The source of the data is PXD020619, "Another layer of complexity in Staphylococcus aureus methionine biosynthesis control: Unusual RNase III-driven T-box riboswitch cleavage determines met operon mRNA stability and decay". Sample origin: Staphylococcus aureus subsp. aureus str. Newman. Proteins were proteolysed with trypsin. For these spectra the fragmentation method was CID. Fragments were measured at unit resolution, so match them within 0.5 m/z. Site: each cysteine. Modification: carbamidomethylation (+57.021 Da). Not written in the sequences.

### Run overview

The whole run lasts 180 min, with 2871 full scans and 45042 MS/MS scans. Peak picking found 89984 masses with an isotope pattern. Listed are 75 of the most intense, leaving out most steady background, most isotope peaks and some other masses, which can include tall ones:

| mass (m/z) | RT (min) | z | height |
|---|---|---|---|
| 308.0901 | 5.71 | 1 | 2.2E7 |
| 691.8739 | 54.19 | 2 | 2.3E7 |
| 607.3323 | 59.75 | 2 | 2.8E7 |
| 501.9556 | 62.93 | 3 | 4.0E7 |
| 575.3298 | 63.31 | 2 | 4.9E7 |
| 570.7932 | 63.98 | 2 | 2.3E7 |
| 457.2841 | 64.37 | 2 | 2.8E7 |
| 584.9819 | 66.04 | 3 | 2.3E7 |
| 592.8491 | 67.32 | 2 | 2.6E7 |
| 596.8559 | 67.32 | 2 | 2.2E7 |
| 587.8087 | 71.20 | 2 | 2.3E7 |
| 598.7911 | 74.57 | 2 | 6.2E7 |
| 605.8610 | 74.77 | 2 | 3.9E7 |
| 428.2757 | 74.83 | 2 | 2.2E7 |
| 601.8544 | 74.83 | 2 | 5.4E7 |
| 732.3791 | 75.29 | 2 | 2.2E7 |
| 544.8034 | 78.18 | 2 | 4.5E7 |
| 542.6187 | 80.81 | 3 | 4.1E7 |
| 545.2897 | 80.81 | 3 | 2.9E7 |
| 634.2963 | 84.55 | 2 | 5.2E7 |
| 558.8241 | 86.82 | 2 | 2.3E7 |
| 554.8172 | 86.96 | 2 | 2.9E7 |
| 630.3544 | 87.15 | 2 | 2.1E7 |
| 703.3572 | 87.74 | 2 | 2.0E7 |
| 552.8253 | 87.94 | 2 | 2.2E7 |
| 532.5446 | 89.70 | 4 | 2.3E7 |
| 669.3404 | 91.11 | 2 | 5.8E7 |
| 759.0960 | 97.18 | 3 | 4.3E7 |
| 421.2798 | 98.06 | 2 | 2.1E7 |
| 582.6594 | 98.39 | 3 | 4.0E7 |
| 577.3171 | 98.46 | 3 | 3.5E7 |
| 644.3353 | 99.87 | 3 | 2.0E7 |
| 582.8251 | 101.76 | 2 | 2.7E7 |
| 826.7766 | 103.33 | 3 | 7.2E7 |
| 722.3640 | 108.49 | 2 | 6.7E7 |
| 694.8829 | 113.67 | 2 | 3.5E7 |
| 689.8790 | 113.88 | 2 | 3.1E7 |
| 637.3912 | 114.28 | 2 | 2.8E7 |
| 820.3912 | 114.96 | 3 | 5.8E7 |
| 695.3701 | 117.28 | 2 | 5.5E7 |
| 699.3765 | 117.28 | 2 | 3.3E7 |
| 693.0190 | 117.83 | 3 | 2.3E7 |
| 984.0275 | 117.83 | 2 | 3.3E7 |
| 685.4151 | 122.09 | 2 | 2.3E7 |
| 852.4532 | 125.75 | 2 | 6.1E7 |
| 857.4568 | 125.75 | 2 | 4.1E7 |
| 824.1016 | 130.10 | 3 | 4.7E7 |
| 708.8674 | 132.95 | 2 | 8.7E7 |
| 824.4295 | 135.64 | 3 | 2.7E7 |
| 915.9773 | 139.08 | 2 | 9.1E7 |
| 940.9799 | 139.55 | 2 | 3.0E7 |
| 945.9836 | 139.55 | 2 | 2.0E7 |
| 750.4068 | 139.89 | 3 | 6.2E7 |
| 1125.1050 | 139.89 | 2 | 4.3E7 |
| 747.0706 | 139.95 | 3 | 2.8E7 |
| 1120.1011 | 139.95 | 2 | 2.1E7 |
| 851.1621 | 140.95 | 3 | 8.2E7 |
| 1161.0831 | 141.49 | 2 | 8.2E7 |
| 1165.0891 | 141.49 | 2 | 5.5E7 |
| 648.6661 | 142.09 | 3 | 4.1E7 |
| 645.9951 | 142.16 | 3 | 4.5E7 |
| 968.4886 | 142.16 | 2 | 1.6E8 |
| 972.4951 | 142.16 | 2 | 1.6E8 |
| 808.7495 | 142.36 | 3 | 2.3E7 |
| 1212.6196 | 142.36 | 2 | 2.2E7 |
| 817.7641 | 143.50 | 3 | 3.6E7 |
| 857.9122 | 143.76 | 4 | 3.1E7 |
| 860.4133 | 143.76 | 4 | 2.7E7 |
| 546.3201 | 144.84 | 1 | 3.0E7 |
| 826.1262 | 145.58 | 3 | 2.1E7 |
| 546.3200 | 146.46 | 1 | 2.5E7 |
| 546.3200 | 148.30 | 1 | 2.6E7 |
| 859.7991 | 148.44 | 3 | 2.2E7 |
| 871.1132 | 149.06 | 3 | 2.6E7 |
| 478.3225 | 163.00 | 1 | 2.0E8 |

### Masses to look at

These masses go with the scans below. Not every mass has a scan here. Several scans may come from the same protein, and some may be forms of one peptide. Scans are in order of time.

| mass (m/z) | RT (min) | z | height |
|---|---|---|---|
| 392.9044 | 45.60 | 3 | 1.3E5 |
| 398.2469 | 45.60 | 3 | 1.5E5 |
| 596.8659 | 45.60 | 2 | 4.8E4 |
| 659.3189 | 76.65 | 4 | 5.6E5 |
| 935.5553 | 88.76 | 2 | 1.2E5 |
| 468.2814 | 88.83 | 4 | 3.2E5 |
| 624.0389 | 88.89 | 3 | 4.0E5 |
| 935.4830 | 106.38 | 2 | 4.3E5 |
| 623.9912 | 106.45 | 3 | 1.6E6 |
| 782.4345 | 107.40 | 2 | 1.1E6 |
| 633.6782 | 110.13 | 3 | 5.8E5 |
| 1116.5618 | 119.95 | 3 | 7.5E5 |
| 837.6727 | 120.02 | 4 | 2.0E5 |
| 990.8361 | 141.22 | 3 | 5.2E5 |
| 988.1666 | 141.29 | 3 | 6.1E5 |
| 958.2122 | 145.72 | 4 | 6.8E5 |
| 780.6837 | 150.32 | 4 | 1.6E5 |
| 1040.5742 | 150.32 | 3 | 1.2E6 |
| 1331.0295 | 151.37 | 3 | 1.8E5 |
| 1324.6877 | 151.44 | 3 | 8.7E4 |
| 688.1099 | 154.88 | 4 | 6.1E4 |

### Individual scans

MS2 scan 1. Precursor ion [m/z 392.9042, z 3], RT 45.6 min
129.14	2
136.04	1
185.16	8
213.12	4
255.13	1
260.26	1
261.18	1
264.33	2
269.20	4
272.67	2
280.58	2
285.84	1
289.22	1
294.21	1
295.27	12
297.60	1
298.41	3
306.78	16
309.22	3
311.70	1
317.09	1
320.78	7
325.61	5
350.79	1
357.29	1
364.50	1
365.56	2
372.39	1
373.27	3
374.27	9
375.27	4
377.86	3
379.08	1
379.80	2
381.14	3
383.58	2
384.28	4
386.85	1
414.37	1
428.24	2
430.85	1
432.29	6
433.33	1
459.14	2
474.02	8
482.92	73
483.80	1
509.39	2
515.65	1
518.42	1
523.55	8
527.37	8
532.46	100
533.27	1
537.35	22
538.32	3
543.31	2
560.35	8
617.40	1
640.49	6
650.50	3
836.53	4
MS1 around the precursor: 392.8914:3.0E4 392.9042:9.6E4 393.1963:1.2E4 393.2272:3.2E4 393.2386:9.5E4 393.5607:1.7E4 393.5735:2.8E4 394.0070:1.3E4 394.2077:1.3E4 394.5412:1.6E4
Ions assigned:
y1-H2O+ 129.14
a2+ 185.16
b2+ 213.12
y4++ 269.20
b6++ 320.78
y3+ 374.27
y8++ 482.92
y9-H2O++ 523.55
b5+ 527.37
y9++ 532.46
y4+ 537.35
y4+ M+1 538.32
b6+ 640.49
y5+ 650.50
y7+ 836.53
Proposed peptide: LVKGELYNIK (prob. 99%)
Source protein: Ribitol-5-phosphate cytidylyltransferase 1 (tarI1, Q99WW8)

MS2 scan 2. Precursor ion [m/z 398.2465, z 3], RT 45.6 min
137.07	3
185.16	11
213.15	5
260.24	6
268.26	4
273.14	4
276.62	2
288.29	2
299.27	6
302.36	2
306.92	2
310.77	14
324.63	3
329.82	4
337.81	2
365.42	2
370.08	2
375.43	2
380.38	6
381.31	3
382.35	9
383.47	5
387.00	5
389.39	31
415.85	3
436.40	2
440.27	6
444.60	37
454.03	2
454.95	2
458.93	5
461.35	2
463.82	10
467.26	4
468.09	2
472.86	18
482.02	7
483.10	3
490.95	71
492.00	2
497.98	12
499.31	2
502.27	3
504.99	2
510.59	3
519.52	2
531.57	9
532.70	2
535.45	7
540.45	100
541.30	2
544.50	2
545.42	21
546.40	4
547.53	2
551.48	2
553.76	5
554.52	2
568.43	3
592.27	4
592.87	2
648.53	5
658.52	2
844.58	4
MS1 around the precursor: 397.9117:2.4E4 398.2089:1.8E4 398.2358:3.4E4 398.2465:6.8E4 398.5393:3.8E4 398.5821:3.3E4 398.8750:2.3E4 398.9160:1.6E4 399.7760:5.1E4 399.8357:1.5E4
Relative to scan 1, the neutral mass is about 16.03 Da heavier. Shared peaks include scan 1's b2+. Moved by the same mass, divided by the ion's charge: that scan's y8++ to 490.95, y9++ to 540.45.
Ions assigned:
a2+ 185.16
b2+ 213.15
y5++ 329.82
y3+ 382.35
b4-NH3+ 389.39
y8++ 490.95
y9-H2O++ 531.57
b5+ 535.45
y9++ 540.45
y4+ 545.42
y4+ M+1 546.40
b6+ 648.53
y5+ 658.52
y7+ 844.58
Proposed peptide: LVK(+8)GELYNIK(+8) (prob. 99%)
Source protein: Ribitol-5-phosphate cytidylyltransferase 1 (tarI1, Q99WW8)

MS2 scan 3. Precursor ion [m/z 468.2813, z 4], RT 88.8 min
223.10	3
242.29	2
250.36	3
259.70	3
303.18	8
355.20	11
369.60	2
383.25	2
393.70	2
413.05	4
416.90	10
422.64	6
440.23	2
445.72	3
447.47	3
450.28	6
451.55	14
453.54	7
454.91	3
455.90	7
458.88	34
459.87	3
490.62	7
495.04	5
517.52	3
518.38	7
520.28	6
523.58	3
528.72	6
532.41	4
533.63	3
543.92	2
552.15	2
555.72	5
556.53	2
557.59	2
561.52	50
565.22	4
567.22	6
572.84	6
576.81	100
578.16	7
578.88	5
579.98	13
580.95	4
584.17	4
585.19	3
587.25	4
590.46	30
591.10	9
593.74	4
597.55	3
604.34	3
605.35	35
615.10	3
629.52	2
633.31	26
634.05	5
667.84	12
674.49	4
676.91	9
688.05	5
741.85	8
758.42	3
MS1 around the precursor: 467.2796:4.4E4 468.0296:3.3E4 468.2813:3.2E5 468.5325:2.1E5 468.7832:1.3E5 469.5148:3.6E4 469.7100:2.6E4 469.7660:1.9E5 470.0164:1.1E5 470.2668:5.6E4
Ions assigned:
y2+ 242.29
y5++ 303.18
y3+ 355.20
y4+ 518.38
b10++ 576.81
y5+ 605.35
b11++ 633.31
b12-H2O++ 667.84
b6+ 674.49
b12++ 676.91
Proposed peptide: LK(+8)EVPVHVELISYISK(+8) (prob. 99%)
Source protein: Uncharacterized protein (NWMN_0647, A0A0H3K6N5)

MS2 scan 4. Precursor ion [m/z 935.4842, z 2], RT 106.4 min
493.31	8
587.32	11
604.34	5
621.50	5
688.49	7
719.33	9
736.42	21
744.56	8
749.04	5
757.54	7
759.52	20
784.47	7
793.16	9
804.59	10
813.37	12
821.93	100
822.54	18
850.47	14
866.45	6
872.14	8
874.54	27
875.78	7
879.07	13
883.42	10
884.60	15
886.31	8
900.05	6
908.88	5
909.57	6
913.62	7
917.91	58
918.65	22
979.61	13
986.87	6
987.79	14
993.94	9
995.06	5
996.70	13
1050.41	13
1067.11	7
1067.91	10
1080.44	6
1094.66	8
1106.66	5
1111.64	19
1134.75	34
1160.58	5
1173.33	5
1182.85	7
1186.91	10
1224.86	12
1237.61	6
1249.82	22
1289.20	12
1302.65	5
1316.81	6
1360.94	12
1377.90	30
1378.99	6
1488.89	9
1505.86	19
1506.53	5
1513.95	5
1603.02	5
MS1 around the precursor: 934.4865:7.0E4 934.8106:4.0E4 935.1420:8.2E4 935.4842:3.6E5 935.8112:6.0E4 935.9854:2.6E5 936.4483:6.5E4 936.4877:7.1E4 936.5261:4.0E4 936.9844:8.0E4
Ions assigned:
b4+ 493.31
y5+ 587.32
b5-NH3+ 604.34
b5+ 621.50
y6+ 688.49
b6-NH3+ 719.33
b6+ 736.42
y13-H2O++ 744.56
y7+ 759.52
y14++ 821.93
b7-NH3+ 866.45
y8+ 874.54
y15++ 879.07
b7+ 883.42
b8-NH3+ 979.61
y9+ 987.79
b8+ 996.70
b9-NH3+ 1094.66
b9+ 1111.64
y10+ 1134.75
b10+ 1182.85
y11+ 1249.82
y12+ 1377.90
y12+ M+1 1378.99
y13-NH3+ 1488.89
y13+ 1505.86
b13-H2O+ 1513.95
b14+ 1603.02
Proposed peptide: LNHQQDFIDATFTALK(+8) (prob. 99%)
Source protein: Uncharacterized protein (NWMN_0647, A0A0H3K6N5)

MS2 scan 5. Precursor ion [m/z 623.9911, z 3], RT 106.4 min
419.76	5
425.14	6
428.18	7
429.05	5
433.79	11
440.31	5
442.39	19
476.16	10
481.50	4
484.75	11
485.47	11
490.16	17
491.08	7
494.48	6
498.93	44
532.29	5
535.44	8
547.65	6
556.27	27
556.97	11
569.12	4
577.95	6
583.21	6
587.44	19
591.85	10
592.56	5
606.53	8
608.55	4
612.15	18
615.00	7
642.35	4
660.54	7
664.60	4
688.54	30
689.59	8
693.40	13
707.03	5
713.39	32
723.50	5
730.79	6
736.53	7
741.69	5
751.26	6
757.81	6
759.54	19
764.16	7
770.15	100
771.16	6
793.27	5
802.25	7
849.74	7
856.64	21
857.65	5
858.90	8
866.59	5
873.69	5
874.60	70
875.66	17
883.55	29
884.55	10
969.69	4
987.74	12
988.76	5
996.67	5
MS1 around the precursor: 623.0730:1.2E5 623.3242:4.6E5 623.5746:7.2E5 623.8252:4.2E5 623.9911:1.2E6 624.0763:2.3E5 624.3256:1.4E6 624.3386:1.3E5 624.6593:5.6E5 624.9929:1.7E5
The same neutral mass as scan 4, at another charge and at about the same time. Recurring here: that scan's b6+, b7+, b8+, y5+, y6+, y7+, y8+ and y9+.
Ions assigned:
y4+ 440.31
b7++ 442.39
y9-H2O++ 485.47
y9++ 494.48
b8++ 498.93
b9++ 556.27
y5+ 587.44
b10++ 591.85
y6+ 688.54
b6+ 736.53
y7+ 759.54
y8+ 874.60
y8+ M+1 875.66
b7+ 883.55
b7+ M+1 884.55
y9+ 987.74
y9+ M+1 988.76
b8+ 996.67
Proposed peptide: LNHQQDFIDATFTALK(+8) (prob. 99%)
Source protein: Uncharacterized protein (NWMN_0647, A0A0H3K6N5)

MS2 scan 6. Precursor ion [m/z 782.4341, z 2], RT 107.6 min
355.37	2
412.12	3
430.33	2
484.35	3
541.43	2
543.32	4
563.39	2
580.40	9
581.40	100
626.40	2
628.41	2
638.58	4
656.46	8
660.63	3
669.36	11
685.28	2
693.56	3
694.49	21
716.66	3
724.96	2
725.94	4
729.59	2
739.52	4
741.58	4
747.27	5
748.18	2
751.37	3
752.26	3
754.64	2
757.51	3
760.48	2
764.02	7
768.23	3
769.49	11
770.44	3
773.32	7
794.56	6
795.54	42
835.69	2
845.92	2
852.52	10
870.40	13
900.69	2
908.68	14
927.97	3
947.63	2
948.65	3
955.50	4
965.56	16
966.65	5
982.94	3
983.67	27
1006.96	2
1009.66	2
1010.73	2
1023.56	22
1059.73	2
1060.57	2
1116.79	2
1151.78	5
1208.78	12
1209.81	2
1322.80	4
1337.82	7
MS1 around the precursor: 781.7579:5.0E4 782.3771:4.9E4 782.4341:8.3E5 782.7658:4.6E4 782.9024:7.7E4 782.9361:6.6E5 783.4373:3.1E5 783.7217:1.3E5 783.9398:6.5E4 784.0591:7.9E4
Ions assigned:
y3+ 355.37
y4+ 484.35
b5+ 541.43
y5-H2O+ 563.39
y5+ 581.40
a6+ 628.41
b6+ 656.46
y12++ 669.36
y6+ 694.49
y13++ 725.94
b7+ 769.49
b7+ M+1 770.44
y7+ 795.54
b8-H2O+ 852.52
b8+ 870.40
y8+ 908.68
b9-H2O+ 965.56
b9+ 983.67
y9+ 1023.56
y10+ 1151.78
y11+ 1208.78
b12+ 1322.80
y12+ 1337.82
Proposed peptide: ILEGQDITLPELGR(+10) (prob. 99%)
Source protein: Uncharacterized protein (NWMN_0647, A0A0H3K6N5)

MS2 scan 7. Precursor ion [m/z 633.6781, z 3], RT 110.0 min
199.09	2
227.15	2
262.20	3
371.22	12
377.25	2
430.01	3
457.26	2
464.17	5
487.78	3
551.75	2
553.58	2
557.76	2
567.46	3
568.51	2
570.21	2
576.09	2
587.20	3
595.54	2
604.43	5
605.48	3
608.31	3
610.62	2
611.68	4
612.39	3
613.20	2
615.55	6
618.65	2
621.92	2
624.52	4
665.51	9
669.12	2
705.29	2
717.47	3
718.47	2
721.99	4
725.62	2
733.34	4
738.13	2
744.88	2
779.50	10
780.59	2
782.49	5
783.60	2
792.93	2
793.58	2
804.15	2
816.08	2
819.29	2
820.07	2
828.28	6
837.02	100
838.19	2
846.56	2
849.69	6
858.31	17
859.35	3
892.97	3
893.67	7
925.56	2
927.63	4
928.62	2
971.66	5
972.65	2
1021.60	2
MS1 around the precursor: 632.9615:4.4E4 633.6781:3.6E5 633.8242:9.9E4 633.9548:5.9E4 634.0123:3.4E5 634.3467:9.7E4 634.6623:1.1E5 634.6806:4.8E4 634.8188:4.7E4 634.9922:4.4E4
Ions assigned:
y2+ 262.20
y8++ 487.78
y5+ 604.43
y5+ M+1 605.48
y10++ 608.31
y11++ 665.51
y12++ 721.99
y6+ 733.34
y13++ or b7-H2O+ 779.50
y14++ 837.02
y15++ 893.67
Proposed peptide: LIDDINLQKLENLDSR (prob. 99%)
Source protein: Uncharacterized protein (NWMN_1374, A0A0H3KCT4)

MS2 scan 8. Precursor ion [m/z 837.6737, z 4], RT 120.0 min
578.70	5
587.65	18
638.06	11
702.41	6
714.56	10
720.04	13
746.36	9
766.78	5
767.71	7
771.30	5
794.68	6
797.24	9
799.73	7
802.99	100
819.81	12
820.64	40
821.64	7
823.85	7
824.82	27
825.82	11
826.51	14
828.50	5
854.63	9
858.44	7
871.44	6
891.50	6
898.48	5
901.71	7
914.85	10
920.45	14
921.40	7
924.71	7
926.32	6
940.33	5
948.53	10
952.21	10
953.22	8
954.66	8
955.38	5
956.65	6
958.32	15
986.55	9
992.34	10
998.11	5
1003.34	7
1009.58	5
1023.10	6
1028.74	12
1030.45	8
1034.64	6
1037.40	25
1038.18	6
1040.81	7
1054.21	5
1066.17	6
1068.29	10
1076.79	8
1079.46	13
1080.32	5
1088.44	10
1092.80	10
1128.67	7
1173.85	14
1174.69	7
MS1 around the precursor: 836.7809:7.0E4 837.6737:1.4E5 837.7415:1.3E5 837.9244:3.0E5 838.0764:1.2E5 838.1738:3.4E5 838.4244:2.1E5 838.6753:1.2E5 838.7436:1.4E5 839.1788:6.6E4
Ions assigned:
y10++ 587.65
y11++ 638.06
y6+ 714.56
y14++ 794.68
y21-H2O+++ 820.64
b8+ 871.44
y8+ 948.53
b18-H2O++ 1028.74
y9+ 1076.79
b19++ 1088.44
y10+ 1173.85
y10+ M+1 1174.69
Proposed peptide: DNQTIDAIPVRNEMYQGQTPQSFNINLLK (prob. 90%)
Source protein: Ribitol-5-phosphate cytidylyltransferase 1 (tarI1, Q99WW8)

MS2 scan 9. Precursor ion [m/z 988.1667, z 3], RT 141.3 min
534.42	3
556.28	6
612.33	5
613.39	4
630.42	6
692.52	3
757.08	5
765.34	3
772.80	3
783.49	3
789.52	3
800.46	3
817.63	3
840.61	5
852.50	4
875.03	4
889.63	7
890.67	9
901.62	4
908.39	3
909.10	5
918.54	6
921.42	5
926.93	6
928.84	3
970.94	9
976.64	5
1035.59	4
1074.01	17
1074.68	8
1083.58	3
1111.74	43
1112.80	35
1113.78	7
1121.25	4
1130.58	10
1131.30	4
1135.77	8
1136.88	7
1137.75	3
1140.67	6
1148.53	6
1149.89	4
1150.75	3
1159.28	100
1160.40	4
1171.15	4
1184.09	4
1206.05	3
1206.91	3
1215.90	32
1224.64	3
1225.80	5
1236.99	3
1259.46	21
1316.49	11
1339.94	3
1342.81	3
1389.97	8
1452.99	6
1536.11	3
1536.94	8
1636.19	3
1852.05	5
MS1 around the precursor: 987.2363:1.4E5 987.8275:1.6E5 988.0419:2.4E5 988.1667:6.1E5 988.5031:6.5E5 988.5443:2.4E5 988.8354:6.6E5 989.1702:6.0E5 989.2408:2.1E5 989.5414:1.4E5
Ions assigned:
b5+ 534.42
b8-NH3+ 800.46
y7+ 901.62
y18++ 1074.01
y9+ 1111.74
y9+ M+1 1112.80
b11+ 1148.53
y10+ 1224.64
b17+ 1852.05
Proposed peptide: ANFNSLGLDDTYEALNIPIEDFHLIK (prob. 90%)
Source protein: Shikimate dehydrogenase (NADP(+)) (aroE, A6QHD8)

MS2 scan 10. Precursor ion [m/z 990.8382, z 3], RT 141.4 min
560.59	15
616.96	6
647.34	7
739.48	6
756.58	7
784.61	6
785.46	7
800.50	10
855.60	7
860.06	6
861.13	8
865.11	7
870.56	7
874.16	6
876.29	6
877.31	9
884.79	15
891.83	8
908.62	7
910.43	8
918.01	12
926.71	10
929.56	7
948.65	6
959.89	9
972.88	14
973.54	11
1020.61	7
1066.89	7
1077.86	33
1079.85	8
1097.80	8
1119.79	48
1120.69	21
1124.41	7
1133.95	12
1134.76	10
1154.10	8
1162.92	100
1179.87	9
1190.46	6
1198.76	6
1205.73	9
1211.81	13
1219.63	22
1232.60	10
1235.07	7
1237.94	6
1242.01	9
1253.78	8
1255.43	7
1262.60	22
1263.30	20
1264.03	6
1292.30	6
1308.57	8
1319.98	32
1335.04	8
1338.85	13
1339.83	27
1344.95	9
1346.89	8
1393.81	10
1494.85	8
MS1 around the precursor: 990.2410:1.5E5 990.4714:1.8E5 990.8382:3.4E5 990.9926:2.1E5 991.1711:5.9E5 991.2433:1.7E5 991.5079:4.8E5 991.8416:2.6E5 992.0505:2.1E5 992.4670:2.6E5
Compared with scan 9, the neutral mass is about 8.01 Da heavier. Moved by the same mass, divided by the ion's charge: scan 9's y9+ to 1119.79, y10+ to 1232.60, y18++ to 1077.86.
Ions assigned:
y9++ 560.59
y10++ 616.96
b6+ 647.34
b8-NH3+ 800.50
b16-H2O++ 861.13
b17++ 926.71
y18++ 1077.86
y9+ 1119.79
y9+ M+1 1120.69
y19++ 1133.95
y20++ 1162.92
y21++ 1219.63
y10+ 1232.60
y22-H2O++ 1253.78
y22++ 1262.60
y23++ 1319.98
y11+ 1346.89
Proposed peptide: ANFNSLGLDDTYEALNIPIEDFHLIK(+8) (prob. 90%)
Source protein: Shikimate dehydrogenase (NADP(+)) (aroE, A6QHD8)

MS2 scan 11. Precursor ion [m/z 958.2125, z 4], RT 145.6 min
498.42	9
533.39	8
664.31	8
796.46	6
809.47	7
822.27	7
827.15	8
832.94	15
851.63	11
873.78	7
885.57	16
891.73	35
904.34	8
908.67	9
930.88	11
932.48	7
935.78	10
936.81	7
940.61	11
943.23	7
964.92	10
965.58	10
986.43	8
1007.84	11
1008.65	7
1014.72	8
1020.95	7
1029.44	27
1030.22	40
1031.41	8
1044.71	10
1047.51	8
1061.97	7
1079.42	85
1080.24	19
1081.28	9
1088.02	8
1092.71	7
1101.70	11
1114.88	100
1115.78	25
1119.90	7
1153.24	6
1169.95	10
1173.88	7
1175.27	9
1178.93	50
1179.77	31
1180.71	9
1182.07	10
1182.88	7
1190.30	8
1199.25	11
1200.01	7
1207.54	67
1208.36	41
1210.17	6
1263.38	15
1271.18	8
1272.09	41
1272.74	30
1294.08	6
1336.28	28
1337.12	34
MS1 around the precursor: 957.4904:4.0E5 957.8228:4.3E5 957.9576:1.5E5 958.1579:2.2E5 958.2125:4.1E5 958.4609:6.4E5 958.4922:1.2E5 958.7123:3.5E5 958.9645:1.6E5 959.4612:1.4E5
Ions assigned: nothing assigned
Proposed peptide: unknown

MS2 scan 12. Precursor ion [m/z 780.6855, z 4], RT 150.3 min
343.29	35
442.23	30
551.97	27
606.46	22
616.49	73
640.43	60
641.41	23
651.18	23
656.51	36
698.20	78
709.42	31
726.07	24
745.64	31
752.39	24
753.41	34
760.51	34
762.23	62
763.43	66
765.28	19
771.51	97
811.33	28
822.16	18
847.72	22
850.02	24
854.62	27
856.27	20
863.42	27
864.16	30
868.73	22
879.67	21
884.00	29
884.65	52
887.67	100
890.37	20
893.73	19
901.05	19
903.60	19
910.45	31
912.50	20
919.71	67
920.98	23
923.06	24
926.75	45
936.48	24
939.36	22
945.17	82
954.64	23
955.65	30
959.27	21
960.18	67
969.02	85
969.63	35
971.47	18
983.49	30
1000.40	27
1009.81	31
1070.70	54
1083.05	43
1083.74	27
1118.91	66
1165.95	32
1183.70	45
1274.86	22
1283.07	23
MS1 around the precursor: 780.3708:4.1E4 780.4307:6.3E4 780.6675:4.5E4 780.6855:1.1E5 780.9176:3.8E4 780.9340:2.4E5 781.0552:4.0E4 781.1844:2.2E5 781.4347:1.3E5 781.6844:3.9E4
Ions assigned:
y3+ 343.29
y4+ 442.23
b10++ 551.97
b5+ 606.46
b11++ 616.49
y6+ 656.51
b12++ 698.20
b14++ 762.23
y7+ 771.51
b7+ 847.72
y17-H2O++ 854.62
y17++ 863.42
y8+ 884.65
b17++ 919.71
y18++ 945.17
y9+ 955.65
b18++ 969.02
y19++ 1009.81
y10+ 1070.70
b20++ 1083.05
b21++ 1118.91
y11+ 1183.70
Proposed peptide: IIK(+8)ENIQAALEYGAVDTVIDAIDTIVTSK(+8) (prob. 99%)
Source protein: Ribitol-5-phosphate cytidylyltransferase 1 (tarI1, Q99WW8)

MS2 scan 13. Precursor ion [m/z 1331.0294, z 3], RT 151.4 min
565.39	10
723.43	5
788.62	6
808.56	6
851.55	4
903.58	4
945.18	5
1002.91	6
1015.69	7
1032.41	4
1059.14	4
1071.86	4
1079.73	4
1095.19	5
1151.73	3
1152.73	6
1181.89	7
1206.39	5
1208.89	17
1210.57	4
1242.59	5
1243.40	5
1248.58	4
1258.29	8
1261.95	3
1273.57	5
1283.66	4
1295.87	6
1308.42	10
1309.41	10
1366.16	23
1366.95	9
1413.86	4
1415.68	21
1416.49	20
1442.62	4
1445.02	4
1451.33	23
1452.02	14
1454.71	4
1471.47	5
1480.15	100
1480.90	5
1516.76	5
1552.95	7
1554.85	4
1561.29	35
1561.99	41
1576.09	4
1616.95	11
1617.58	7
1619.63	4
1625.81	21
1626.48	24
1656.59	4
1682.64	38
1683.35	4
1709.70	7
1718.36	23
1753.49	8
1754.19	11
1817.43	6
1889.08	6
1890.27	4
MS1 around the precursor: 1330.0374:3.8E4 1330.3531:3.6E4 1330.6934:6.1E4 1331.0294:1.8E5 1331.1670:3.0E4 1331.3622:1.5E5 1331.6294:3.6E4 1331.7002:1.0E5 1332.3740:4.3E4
Ions assigned:
y5+ 565.39
b7-NH3+ 723.43
b8-H2O+ 851.55
b9+ 1032.41
y20++ 1095.19
y21++ 1152.73
b12-NH3+ 1242.59
b12-NH3+ M+1 1243.40
y24++ 1309.41
y27++ 1452.02
y28++ 1480.15
y29++ 1561.99
y30++ 1626.48
b31++ 1656.59
y31++ 1682.64
y32++ 1718.36
y33++ 1754.19
Proposed peptide: ENIQAALEYGAVDTVIDAIDTIVTSK(+8)DDQTIDAIPVR(+10) (prob. 90%)
Source protein: Ribitol-5-phosphate cytidylyltransferase 1 (tarI1, Q99WW8) (or a close relative)

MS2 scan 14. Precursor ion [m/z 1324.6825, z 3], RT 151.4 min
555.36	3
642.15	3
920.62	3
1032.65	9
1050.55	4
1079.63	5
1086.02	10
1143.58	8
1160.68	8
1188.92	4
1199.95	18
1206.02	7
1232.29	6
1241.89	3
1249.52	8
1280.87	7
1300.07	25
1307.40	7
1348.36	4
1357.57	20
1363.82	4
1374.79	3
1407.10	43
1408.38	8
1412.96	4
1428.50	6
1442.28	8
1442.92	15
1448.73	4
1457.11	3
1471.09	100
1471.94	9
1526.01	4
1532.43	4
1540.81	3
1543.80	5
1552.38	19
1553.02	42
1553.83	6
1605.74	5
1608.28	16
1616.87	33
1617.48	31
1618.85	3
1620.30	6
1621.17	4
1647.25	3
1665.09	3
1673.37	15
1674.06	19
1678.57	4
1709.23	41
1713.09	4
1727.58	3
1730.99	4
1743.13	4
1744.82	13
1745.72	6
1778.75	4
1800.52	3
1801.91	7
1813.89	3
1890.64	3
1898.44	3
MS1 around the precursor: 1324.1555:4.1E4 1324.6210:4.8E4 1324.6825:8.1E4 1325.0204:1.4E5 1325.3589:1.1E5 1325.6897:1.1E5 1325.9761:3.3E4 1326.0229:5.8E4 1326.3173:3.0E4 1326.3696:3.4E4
Ions assigned:
y5+ 555.36
b9+ 1032.65
y20++ 1086.02
b11-NH3+ or y21++ 1143.58
b11+ 1160.68
y22++ 1199.95
y24++ 1300.07
b13+ 1374.79
y26++ 1407.10
y27++ 1442.28
y28++ 1471.09
y14-NH3+ 1540.81
y29++ 1552.38
y30-NH3++ or y30-H2O++ 1608.28
y30++ 1616.87
y31++ 1673.37
y32++ or b32++ 1709.23
b33++ or y33++ 1744.82
Proposed peptide: ENIQAALEYGAVDTVIDAIDTIVTSKDNQTIDAIPVR (prob. 99%)
Source protein: Ribitol-5-phosphate cytidylyltransferase 1 (tarI1, Q99WW8)

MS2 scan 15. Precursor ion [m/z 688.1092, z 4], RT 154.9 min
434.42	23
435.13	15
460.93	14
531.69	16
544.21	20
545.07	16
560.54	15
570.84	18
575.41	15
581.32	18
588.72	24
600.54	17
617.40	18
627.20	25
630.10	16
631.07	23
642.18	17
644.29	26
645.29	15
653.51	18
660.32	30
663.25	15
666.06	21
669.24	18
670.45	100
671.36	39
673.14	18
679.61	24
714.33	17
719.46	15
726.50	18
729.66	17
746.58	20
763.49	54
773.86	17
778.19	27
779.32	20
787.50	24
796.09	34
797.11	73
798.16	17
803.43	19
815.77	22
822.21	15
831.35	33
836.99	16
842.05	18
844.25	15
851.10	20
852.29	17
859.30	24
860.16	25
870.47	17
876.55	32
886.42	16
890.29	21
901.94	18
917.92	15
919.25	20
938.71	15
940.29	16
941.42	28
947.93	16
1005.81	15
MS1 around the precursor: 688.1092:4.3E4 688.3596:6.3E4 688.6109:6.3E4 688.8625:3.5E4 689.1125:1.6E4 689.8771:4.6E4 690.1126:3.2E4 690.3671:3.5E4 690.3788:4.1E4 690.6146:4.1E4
Ions assigned:
y4+ 434.42
y7+ 763.49
y16++ 831.35
y8+ 876.55
b17++ 901.94
y19++ 1005.81
Proposed peptide: ENIQAALEYGAVDTVIDAIDTIVTSK (prob. 90%)
Source protein: Ribitol-5-phosphate cytidylyltransferase 1 (tarI1, Q99WW8)

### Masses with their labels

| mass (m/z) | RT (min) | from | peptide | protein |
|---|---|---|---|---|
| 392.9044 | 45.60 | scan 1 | LVKGELYNIK | tarI1 |
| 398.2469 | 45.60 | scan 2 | LVK(+8)GELYNIK(+8) | tarI1 |
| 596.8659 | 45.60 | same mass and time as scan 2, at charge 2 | LVK(+8)GELYNIK(+8) | tarI1 |
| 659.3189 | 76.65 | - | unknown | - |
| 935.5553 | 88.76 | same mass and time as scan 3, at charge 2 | LK(+8)EVPVHVELISYISK(+8) | Uncharacterized protein (A0A0H3K6N5) |
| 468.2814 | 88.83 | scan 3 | LK(+8)EVPVHVELISYISK(+8) | Uncharacterized protein (A0A0H3K6N5) |
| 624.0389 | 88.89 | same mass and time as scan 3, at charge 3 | LK(+8)EVPVHVELISYISK(+8) | Uncharacterized protein (A0A0H3K6N5) |
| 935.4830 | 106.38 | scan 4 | LNHQQDFIDATFTALK(+8) | Uncharacterized protein (A0A0H3K6N5) |
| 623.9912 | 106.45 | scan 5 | LNHQQDFIDATFTALK(+8) | Uncharacterized protein (A0A0H3K6N5) |
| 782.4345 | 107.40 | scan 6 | ILEGQDITLPELGR(+10) | Uncharacterized protein (A0A0H3K6N5) |
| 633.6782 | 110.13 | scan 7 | LIDDINLQKLENLDSR | Uncharacterized protein (A0A0H3KCT4) |
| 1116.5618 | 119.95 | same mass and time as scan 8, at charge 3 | DNQTIDAIPVRNEMYQGQTPQSFNINLLK | tarI1 |
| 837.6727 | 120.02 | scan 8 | DNQTIDAIPVRNEMYQGQTPQSFNINLLK | tarI1 |
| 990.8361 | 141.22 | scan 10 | ANFNSLGLDDTYEALNIPIEDFHLIK(+8) | aroE |
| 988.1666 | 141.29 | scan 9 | ANFNSLGLDDTYEALNIPIEDFHLIK | aroE |
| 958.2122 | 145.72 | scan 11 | unknown | - |
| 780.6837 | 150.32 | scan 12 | IIK(+8)ENIQAALEYGAVDTVIDAIDTIVTSK(+8) | tarI1 |
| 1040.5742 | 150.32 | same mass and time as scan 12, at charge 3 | IIK(+8)ENIQAALEYGAVDTVIDAIDTIVTSK(+8) | tarI1 |
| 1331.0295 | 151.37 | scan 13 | ENIQAALEYGAVDTVIDAIDTIVTSK(+8)DDQTIDAIPVR(+10) | tarI1 (or a close relative) |
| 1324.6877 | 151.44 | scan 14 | ENIQAALEYGAVDTVIDAIDTIVTSKDNQTIDAIPVR | tarI1 |
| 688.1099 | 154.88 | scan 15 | ENIQAALEYGAVDTVIDAIDTIVTSK | tarI1 |

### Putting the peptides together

- Scans 1, 2, 8, 12, 13, 14 and 15: 6 peptides of Ribitol-5-phosphate cytidylyltransferase 1 (tarI1, Q99WW8). These scans cover residues 121-178 and 208-217 of its 238 residues. 1 of the peptides could also come from a close relative.
- Scans 3, 4, 5 and 6: 3 peptides of Uncharacterized protein (NWMN_0647, A0A0H3K6N5). These scans cover residues 8-21, 61-76 and 82-97 of its 99 residues.